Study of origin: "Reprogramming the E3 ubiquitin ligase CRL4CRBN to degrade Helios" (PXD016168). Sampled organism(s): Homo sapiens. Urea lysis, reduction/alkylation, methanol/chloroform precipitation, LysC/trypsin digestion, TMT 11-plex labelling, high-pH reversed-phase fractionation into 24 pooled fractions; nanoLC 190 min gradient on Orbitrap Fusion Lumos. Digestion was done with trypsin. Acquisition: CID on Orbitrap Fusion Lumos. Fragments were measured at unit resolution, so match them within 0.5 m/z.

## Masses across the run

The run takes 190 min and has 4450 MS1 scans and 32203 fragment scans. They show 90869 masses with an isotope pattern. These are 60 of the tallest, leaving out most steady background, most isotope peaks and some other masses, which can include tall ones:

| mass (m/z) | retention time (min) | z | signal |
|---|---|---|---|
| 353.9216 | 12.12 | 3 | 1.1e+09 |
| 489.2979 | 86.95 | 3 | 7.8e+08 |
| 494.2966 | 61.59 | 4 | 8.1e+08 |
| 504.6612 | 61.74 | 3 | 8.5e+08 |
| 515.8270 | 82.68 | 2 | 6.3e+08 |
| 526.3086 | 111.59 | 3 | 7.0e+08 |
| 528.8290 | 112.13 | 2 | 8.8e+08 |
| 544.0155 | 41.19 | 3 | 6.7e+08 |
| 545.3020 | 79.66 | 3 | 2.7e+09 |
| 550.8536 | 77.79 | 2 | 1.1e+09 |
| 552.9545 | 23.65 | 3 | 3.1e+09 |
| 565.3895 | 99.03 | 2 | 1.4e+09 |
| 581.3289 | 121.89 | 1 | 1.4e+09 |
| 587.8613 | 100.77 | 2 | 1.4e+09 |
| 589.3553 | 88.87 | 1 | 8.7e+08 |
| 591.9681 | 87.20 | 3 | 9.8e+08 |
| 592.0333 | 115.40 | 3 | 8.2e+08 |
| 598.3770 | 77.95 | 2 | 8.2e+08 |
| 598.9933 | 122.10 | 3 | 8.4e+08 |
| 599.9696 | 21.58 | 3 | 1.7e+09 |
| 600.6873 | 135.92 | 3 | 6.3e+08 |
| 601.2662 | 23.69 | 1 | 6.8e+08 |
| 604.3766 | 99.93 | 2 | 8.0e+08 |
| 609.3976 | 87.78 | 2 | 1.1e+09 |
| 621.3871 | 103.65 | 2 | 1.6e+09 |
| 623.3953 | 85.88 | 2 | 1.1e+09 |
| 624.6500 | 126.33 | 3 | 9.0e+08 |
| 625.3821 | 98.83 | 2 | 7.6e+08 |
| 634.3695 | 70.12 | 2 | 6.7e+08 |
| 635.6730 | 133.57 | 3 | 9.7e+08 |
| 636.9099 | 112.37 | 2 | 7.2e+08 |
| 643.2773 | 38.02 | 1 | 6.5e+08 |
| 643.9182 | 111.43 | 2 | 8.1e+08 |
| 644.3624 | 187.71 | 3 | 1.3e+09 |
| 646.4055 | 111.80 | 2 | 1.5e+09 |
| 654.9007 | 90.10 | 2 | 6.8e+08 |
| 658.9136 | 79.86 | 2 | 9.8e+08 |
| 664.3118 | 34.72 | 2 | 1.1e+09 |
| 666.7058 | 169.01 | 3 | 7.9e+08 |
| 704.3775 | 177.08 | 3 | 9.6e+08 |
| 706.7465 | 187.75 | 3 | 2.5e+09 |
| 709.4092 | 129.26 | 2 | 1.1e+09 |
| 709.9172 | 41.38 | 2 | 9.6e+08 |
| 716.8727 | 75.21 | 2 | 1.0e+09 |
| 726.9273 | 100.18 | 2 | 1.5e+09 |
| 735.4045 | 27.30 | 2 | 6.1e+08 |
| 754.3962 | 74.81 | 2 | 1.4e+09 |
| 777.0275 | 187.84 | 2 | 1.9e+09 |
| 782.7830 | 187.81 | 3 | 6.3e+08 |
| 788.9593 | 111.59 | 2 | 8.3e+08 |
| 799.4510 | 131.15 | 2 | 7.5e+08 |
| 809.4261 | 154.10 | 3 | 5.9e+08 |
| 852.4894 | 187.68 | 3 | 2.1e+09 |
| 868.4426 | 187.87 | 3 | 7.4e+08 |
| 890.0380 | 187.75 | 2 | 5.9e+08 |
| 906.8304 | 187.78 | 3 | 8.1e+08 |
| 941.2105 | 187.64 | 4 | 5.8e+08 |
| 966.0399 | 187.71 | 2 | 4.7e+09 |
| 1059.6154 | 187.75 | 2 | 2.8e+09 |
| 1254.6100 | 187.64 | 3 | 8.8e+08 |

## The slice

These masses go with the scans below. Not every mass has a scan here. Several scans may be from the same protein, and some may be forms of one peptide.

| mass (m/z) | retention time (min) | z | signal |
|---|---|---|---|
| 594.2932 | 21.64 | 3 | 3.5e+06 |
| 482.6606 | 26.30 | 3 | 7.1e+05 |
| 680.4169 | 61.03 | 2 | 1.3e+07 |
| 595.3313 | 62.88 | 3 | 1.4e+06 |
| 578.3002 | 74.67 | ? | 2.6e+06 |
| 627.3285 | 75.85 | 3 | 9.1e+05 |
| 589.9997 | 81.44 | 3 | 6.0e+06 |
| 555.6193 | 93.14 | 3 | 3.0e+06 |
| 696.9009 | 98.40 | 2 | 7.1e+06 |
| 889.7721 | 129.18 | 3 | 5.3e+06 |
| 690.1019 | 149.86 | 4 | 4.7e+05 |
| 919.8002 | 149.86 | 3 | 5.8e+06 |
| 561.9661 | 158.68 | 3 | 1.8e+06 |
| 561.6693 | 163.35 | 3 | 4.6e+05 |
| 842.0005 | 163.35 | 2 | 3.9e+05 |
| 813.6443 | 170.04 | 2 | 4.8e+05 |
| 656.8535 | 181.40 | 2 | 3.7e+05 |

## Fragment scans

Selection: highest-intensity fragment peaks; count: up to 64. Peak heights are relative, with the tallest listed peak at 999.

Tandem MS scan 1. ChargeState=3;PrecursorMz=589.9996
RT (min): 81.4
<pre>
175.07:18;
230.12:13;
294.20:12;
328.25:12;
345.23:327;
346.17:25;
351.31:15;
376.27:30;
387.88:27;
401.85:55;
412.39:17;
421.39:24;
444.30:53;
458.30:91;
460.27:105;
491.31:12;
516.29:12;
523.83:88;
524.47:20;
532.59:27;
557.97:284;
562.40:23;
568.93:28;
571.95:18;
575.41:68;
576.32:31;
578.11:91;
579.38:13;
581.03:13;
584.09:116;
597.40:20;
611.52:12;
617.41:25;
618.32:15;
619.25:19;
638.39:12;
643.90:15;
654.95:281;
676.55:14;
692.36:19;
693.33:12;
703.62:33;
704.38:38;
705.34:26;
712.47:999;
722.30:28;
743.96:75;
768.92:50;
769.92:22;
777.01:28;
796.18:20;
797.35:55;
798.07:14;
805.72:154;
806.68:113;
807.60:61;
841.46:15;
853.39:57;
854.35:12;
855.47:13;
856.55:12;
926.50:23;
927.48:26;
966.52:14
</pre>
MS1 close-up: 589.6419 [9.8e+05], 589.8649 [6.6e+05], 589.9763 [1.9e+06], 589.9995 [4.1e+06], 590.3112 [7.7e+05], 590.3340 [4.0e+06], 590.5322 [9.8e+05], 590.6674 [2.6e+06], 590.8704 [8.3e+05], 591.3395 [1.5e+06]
Suggested sequence: (+229.16)-K(+229.16)NTIMFDDIGR (99%)
Source protein: Ubiquitin-like domain-containing CTD phosphatase 1 (UBLCP1, Q8WVY7)
Peak annotations: b8++ at 712.47, y3+ at 345.23, b7++ at 654.95, prec-H2O+++ at 584.09, y4+ at 460.27, b4++ at 458.30, b5++ at 523.83, y5+ at 575.41, y7+ at 853.39, b3++ at 401.85, b10++ at 797.35, b9++ at 768.92, y5+ 13C at 576.32, y6+ at 722.30, y8+ at 966.52, y7+ 13C at 854.35

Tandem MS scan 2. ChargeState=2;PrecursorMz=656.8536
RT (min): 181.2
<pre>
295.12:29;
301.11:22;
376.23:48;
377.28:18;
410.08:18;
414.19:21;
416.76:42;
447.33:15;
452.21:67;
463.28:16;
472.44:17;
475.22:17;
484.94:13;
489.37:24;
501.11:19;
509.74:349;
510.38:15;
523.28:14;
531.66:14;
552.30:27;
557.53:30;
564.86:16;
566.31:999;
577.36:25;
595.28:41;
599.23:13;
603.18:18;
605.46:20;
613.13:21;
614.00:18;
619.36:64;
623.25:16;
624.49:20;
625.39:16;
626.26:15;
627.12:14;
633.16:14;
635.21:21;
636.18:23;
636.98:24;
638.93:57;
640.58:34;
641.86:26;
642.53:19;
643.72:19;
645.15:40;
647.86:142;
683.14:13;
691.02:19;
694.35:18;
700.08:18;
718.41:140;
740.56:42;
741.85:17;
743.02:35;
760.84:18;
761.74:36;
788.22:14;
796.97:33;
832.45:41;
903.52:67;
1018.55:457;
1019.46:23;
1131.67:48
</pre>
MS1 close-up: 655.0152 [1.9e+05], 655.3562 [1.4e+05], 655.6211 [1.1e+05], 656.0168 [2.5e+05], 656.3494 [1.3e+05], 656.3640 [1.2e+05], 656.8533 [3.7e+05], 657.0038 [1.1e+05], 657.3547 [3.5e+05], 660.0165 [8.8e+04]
Suggested sequence: (+229.16)-ELFVNADLY (99%)
Source protein: ATP-binding cassette sub-family F member 1 (ABCF1, Q8NE71)
Peak annotations: b7+ at 1018.55, prec-H2O++ at 647.86, b4+ at 718.41, b6+ at 903.52, b3+ at 619.36, b8+ at 1131.67, y5+ at 595.28, b5+ at 832.45, y2+ at 295.12, y5-H2O+ at 577.36, b7+ 13C at 1019.46

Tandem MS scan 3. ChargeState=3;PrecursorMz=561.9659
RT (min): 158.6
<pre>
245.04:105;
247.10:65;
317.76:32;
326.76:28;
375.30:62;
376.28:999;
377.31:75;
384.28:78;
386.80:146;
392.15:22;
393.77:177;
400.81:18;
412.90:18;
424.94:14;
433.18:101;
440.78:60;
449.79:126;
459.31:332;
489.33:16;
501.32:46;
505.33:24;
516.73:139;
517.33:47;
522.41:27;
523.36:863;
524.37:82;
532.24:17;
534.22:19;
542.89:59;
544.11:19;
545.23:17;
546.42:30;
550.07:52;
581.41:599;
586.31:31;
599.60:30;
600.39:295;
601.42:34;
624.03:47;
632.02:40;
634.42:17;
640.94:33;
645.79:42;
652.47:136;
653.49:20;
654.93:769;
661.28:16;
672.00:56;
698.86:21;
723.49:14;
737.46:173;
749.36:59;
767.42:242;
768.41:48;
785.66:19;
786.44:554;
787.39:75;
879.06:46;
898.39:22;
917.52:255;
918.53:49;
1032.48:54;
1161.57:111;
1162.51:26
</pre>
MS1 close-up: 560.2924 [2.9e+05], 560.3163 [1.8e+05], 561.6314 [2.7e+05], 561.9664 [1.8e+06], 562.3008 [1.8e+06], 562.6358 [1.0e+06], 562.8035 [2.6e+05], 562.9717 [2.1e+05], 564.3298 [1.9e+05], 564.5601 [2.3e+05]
Suggested sequence: (+229.16)-AAEVWMDEFK(+229.16) (99%)
Source protein: Polypeptide N-acetylgalactosaminyltransferase 12 (GALNT12, Q8IXK2)
Peak annotations: y1+ at 376.28, y2+ at 523.36, b9++ at 654.93, b8++ at 581.41, b5+ at 786.44, b6++ at 459.31, b4+ at 600.39, b6+ at 917.52, y4+ at 767.42, b5++ at 393.77, b7++ at 516.73, y3+ at 652.47, y5++ at 449.79, b8+ at 1161.57, y2+ 13C at 524.37, y4++ at 384.28, b5+ 13C at 787.39, y1+ 13C at 377.31, y5-H2O++ at 440.78, y6++ at 542.89, y4-H2O+ at 749.36, b7+ at 1032.48, b6+ 13C at 918.53, b3+ at 501.32, b9-H2O++ at 645.79, b4+ 13C at 601.42, y3++ at 326.76, b8+ 13C at 1162.51, y2-H2O+ at 505.33, y5+ at 898.39, y3+ 13C at 653.49

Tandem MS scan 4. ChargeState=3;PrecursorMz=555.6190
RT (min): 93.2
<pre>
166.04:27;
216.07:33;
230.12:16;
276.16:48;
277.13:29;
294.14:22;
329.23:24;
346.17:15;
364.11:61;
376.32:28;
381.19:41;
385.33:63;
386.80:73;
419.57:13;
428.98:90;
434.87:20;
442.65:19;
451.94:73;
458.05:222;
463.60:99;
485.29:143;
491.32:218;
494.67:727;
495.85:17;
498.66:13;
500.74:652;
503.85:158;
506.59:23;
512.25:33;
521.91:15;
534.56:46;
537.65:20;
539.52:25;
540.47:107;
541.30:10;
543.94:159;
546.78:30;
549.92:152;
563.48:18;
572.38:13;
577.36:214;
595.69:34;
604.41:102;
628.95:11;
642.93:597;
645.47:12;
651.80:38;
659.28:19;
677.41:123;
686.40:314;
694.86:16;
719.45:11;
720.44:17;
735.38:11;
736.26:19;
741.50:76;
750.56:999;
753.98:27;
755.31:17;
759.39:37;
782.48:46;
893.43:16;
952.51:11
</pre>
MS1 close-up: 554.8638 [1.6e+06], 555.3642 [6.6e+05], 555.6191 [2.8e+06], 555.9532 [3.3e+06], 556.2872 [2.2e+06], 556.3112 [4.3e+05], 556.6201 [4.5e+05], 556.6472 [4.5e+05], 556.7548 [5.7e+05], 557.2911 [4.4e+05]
Suggested sequence: (+229.16)-LDSARPHFMSQF (99%)
Source protein: Methionine aminopeptidase 1 (METAP1, P53582)
Peak annotations: b11++ at 750.56, b7-H2O++ or b11-H2O+++ at 494.67, b11+++ at 500.74, b9++ at 642.93, b10++ at 686.40, b10+++ or b2+ at 458.05, b8++ at 577.36, b7++ at 503.85, prec-H2O+++ at 549.92, b10-H2O++ at 677.41, y10++ at 604.41, b9+++ at 428.98, b11-H2O++ at 741.50, b5++ at 386.80, y3-NH3+ at 364.11, y2-H2O+ at 276.16, y3+ at 381.19, y4+ at 512.25, y1+ at 166.04, y2+ at 294.14

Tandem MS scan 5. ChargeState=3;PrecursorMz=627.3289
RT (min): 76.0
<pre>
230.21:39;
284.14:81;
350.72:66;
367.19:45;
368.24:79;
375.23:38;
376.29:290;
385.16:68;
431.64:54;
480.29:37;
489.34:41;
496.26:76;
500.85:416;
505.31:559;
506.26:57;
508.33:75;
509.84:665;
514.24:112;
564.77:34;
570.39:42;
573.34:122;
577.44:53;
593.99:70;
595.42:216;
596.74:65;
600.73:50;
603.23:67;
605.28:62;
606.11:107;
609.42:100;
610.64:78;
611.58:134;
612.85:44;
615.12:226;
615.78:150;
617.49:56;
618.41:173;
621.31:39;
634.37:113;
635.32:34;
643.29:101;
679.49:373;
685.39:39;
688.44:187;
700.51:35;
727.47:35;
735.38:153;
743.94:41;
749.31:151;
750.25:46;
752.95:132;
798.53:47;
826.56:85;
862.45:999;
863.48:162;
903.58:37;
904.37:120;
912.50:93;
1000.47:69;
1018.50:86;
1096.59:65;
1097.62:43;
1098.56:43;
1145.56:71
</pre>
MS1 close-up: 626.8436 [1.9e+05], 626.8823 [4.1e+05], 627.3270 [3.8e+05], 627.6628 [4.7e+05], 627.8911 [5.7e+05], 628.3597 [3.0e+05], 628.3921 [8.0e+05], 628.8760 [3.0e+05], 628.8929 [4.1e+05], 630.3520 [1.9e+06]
Suggested sequence: (+229.16)-EFENLPGETEEK(+229.16) (99%)
Source protein: Tau-tubulin kinase 2 (TTBK2, Q6IQ55)
Peak annotations: b5+ at 862.45, y7++ at 509.84, y2+ at 505.31, y7-H2O++ at 500.85, b10-H2O++ at 679.49, y1+ at 376.29, b5+ 13C at 863.48, y4+ at 735.38, b4+ at 749.31, b11++ at 752.95, b8++ at 573.34, y3+ at 634.37, y7+ at 1018.50, y4++ at 368.24, b8+ at 1145.56, y7-H2O+ at 1000.47, b4+ 13C at 750.25, b11-H2O++ at 743.94, b6++ at 480.29

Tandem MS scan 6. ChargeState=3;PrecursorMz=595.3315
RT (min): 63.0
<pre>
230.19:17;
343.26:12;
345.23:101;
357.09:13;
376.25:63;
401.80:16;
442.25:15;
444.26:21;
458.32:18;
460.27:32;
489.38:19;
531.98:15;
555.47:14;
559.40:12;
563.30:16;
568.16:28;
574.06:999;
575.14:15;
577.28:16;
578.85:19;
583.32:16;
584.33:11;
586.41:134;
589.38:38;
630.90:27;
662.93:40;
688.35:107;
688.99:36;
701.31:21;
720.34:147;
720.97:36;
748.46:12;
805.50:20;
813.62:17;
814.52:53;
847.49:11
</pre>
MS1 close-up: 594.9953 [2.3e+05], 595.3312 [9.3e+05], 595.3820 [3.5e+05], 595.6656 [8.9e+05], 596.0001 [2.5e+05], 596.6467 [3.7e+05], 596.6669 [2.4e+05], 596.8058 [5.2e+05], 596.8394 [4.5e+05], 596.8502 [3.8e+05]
Compared with scan 1, the neutral mass is about 16.00 Da heavier. The peaks in common include that scan's y3+ and y4+. Moved by the same mass, divided by the ion's charge: scan 1's b7++ to 662.93, b8++ to 720.34.
Suggested sequence: (+229.16)-K(+229.16)NTIM(+15.99)FDDIGR (99%)
Source protein: Ubiquitin-like domain-containing CTD phosphatase 1 (UBLCP1, Q8WVY7)
Peak annotations: b8++ at 720.34, y3+ at 345.23, b7++ at 662.93, prec-H2O+++ at 589.38, y4+ at 460.27, b2+ at 701.31

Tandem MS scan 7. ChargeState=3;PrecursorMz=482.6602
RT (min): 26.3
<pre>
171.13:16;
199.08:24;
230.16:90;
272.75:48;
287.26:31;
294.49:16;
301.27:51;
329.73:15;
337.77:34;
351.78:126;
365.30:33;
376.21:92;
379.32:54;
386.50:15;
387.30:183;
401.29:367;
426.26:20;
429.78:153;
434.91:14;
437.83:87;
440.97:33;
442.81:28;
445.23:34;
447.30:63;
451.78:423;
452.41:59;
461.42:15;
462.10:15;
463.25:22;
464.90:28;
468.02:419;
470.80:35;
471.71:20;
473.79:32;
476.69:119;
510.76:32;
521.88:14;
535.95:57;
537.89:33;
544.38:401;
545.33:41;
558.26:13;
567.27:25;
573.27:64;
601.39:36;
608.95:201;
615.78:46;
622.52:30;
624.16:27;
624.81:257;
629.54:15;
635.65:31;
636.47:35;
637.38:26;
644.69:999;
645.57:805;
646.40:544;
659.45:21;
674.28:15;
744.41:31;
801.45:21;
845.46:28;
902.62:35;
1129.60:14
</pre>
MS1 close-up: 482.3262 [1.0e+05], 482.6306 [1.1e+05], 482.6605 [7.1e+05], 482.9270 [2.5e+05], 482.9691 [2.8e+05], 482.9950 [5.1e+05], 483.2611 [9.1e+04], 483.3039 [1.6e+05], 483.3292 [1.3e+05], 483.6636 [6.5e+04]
Suggested sequence: (+229.16)-K(+229.16)DVGLVK(+229.16) (85%); or none of these (15%)
Source protein: Zinc finger FYVE domain-containing protein 16 (ZFYVE16, Q7Z3T8)
Peak annotations: b3++ at 401.29, b4++ at 429.78, b2++ at 351.78, prec-H2O+++ at 476.69, y1+ at 376.21, b6++ at 535.95, y5+ at 744.41, b3+ at 801.45

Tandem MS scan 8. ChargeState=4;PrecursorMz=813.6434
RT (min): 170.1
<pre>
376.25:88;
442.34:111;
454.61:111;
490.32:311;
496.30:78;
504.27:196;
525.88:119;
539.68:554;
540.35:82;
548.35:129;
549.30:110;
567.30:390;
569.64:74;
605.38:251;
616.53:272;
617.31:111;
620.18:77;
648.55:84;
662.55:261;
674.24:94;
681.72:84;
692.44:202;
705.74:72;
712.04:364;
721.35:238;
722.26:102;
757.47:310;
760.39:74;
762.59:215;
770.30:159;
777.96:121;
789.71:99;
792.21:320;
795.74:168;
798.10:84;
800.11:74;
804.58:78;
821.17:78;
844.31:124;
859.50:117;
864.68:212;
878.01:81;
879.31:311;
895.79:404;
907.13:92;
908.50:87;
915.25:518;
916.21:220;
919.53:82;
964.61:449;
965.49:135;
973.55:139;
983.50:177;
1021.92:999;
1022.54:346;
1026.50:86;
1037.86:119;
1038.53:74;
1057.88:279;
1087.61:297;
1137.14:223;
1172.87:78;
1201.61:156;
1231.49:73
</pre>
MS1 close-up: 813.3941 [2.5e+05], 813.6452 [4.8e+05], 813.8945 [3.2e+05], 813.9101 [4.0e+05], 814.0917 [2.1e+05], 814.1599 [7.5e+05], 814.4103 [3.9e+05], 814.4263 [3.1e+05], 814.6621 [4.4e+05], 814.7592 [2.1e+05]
Suggested sequence: unknown

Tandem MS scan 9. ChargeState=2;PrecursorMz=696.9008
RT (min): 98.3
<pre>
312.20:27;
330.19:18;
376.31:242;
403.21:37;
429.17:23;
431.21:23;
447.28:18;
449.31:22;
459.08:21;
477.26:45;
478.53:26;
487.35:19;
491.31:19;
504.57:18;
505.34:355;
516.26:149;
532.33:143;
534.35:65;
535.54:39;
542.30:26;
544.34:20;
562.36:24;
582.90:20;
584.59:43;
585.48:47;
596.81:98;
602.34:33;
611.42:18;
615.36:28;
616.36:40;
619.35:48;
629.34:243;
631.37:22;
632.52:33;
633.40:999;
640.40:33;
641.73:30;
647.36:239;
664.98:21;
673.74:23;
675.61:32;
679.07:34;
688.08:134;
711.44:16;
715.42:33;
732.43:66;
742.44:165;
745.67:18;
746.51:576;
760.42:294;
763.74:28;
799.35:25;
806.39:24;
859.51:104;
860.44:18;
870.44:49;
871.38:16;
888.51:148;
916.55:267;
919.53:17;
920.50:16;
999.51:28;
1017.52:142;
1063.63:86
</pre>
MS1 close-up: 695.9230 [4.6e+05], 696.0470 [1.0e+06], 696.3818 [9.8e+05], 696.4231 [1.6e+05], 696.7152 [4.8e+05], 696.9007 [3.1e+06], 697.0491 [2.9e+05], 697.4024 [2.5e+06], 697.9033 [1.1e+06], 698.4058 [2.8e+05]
Suggested sequence: LSEFGLIQEK(+229.16) (99%)
Source protein: Complex I assembly factor ACAD9, mitochondrial (ACAD9, Q9H845)
Peak annotations: y3+ at 633.40, y4+ at 746.51, y2+ at 505.34, b7+ at 760.42, y6+ at 916.55, b6-H2O+ at 629.34, y1+ at 376.31, b6+ at 647.36, b7-H2O+ at 742.44, b5-H2O+ at 516.26, b8+ at 888.51, y7++ at 532.33, b9+ at 1017.52, prec-H2O++ at 688.08, y5+ at 859.51, y8++ at 596.81, y7+ at 1063.63, a7+ at 732.43, b5+ at 534.35, b8-H2O+ at 870.44, a6+ at 619.35, b4+ at 477.26, y3-NH3+ at 616.36, y9++ at 640.40, b9-H2O+ at 999.51, y3-H2O+ at 615.36, b3-H2O+ at 312.20, a4+ at 449.31, b3+ at 330.19, y5+ 13C at 860.44

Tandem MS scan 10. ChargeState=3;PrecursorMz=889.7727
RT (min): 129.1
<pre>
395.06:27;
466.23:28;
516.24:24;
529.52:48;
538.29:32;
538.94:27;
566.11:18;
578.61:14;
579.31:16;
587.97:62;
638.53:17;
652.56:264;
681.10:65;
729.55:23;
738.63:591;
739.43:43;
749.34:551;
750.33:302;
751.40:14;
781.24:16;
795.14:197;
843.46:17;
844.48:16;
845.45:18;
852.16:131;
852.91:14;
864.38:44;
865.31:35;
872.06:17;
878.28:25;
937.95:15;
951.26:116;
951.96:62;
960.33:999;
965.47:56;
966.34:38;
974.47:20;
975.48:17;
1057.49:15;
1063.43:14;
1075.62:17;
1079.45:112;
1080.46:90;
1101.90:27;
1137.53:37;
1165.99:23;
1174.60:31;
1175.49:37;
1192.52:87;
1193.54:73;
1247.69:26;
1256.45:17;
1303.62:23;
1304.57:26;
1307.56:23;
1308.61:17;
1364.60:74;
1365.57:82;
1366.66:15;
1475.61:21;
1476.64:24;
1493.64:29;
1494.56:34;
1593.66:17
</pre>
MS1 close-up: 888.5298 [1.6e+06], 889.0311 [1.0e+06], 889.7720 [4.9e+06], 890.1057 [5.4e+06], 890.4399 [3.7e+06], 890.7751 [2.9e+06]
Suggested sequence: (+229.16)-REVSSWTVEGDINTDPWAGYR (99%)
Source protein: Methionine aminopeptidase 1 (METAP1, P53582)
Peak annotations: b15++ at 960.33, b11++ at 738.63, y6+ at 749.34, y6+ 13C at 750.33, b9++ at 652.56, b12++ at 795.14, b13++ at 852.16, b15-H2O++ or b15-NH3++ at 951.26, y9+ at 1079.45, y9+ 13C at 1080.46, y10+ at 1192.52, y12+ at 1364.60, y10+ 13C at 1193.54, b10++ at 681.10, y8+ at 965.47, y7+ at 864.38, y8+ 13C at 966.34, b18++ at 1137.53, y10-NH3+ at 1175.49, y13+ 13C at 1494.56, b7++ at 538.29, b8+ at 1174.60, y13+ at 1493.64, y4+ at 466.23, y13-NH3+ at 1476.64, b9+ at 1303.62, y11+ at 1307.56, b6+ at 974.47, y11+ 13C at 1308.61

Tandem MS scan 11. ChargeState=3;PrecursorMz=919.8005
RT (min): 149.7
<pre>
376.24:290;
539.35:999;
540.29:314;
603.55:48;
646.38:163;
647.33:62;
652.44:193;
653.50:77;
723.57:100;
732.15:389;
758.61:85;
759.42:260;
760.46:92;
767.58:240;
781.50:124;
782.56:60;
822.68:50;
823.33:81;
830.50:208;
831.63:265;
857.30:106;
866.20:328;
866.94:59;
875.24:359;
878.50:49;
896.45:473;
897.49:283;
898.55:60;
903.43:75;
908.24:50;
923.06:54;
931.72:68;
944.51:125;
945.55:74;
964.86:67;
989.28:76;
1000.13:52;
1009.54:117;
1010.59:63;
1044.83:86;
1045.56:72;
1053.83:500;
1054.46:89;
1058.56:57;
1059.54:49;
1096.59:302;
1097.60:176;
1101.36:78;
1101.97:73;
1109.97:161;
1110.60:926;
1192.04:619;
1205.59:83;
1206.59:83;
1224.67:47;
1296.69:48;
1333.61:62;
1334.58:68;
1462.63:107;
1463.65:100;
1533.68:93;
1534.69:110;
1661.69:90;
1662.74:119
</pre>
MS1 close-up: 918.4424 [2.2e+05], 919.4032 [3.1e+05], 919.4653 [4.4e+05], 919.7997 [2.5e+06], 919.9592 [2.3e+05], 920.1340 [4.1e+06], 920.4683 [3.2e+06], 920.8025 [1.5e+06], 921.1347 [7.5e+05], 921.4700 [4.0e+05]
Suggested sequence: (+229.16)-TWELANNM(+15.99)QEAQSIDEIYK(+229.16) (99%)
Source protein: COP9 signalosome complex subunit 5 (COPS5, Q92905)
Peak annotations: y2+ at 539.35, b18++ at 1192.04, b16++ at 1053.83, y5+ at 896.45, b10++ at 732.15, b13++ at 875.24, b13-H2O++ at 866.20, y2+ 13C at 540.29, y7+ at 1096.59, y1+ at 376.24, y5+ 13C at 897.49, b12++ at 831.63, b4+ at 759.42, b11++ at 767.58, b5+ at 830.50, y3+ at 652.44, y7+ 13C at 1097.60, b3+ at 646.38, b17++ at 1109.97, b6+ at 944.51, y4+ at 781.50, y6+ at 1009.54, b10+ at 1462.63, b10+ 13C at 1463.65, b11+ at 1533.68, b4+ 13C at 760.46, b12+ at 1661.69, b11-H2O++ at 758.61, y8-H2O+ at 1206.59, b8+ at 1205.59, y3+ 13C at 653.50, b6+ 13C at 945.55, b14++ at 931.72, y6+ 13C at 1010.59, b3+ 13C at 647.33, b9+ at 1333.61, y4+ 13C at 782.56, b7+ at 1058.56, y15++ at 1000.13, y5-H2O+ at 878.50, y8+ at 1224.67

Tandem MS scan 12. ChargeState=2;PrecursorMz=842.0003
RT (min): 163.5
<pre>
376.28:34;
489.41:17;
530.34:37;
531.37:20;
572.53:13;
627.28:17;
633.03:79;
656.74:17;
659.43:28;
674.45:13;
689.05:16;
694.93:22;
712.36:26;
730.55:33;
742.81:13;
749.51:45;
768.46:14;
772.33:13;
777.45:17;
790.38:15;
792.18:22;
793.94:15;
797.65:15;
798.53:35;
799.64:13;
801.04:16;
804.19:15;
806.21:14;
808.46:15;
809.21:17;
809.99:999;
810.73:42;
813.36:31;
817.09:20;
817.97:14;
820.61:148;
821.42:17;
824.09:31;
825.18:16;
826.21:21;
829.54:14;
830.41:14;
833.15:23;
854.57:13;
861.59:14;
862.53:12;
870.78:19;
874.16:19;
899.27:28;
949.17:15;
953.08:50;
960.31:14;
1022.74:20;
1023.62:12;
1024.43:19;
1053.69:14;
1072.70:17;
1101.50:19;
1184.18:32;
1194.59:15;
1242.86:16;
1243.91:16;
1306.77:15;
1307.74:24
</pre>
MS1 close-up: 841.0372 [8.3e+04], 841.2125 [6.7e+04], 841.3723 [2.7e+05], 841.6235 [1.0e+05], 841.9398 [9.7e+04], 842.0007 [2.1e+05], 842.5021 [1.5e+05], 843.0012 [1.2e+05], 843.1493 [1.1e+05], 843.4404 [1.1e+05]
Suggested sequence: (+229.16)-FSM(+15.99)GSVVAGLLK(+229.16) (90%)
Source protein: Complex I assembly factor ACAD9, mitochondrial (ACAD9, Q9H845)
Peak annotations: y1+ at 376.28, y5+ at 730.55, y4+ at 659.43, b11+ at 1307.74, prec-H2O++ at 833.15

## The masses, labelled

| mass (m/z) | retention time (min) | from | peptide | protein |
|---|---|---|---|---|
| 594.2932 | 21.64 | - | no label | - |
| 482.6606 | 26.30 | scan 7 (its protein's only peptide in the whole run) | (+229.16)-K(+229.16)DVGLVK(+229.16) | ZFYVE16 (rests on one peptide) |
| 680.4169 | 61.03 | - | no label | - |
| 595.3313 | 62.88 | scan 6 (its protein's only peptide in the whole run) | (+229.16)-K(+229.16)NTIM(+15.99)FDDIGR | UBLCP1 (rests on one peptide) |
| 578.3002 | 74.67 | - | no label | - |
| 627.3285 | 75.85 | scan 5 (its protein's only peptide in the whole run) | (+229.16)-EFENLPGETEEK(+229.16) | TTBK2 (rests on one peptide) |
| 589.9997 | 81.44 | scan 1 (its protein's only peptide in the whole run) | (+229.16)-K(+229.16)NTIMFDDIGR | UBLCP1 (rests on one peptide) |
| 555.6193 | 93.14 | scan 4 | (+229.16)-LDSARPHFMSQF | METAP1 |
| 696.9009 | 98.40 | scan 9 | LSEFGLIQEK(+229.16) | ACAD9 |
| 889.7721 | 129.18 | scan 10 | (+229.16)-REVSSWTVEGDINTDPWAGYR | METAP1 |
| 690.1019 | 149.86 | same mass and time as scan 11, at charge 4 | (+229.16)-TWELANNM(+15.99)QEAQSIDEIYK(+229.16) | COPS5 |
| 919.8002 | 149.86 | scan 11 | (+229.16)-TWELANNM(+15.99)QEAQSIDEIYK(+229.16) | COPS5 |
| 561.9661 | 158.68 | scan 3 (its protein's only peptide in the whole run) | (+229.16)-AAEVWMDEFK(+229.16) | GALNT12 (rests on one peptide) |
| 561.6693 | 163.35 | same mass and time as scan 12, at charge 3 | (+229.16)-FSM(+15.99)GSVVAGLLK(+229.16) | ACAD9 |
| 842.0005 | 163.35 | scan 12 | (+229.16)-FSM(+15.99)GSVVAGLLK(+229.16) | ACAD9 |
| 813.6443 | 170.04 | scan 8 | no label | - |
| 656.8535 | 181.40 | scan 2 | (+229.16)-ELFVNADLY | ABCF1 |

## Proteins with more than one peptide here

- Scans 4 and 10: 2 peptides of Methionine aminopeptidase 1 (METAP1, P53582). These scans cover residues 62-82 and 375-386 of its 386 residues.
- Scans 9 and 12: 2 peptides of Complex I assembly factor ACAD9, mitochondrial (ACAD9, Q9H845). These scans cover residues 305-316 and 336-345 of its 621 residues.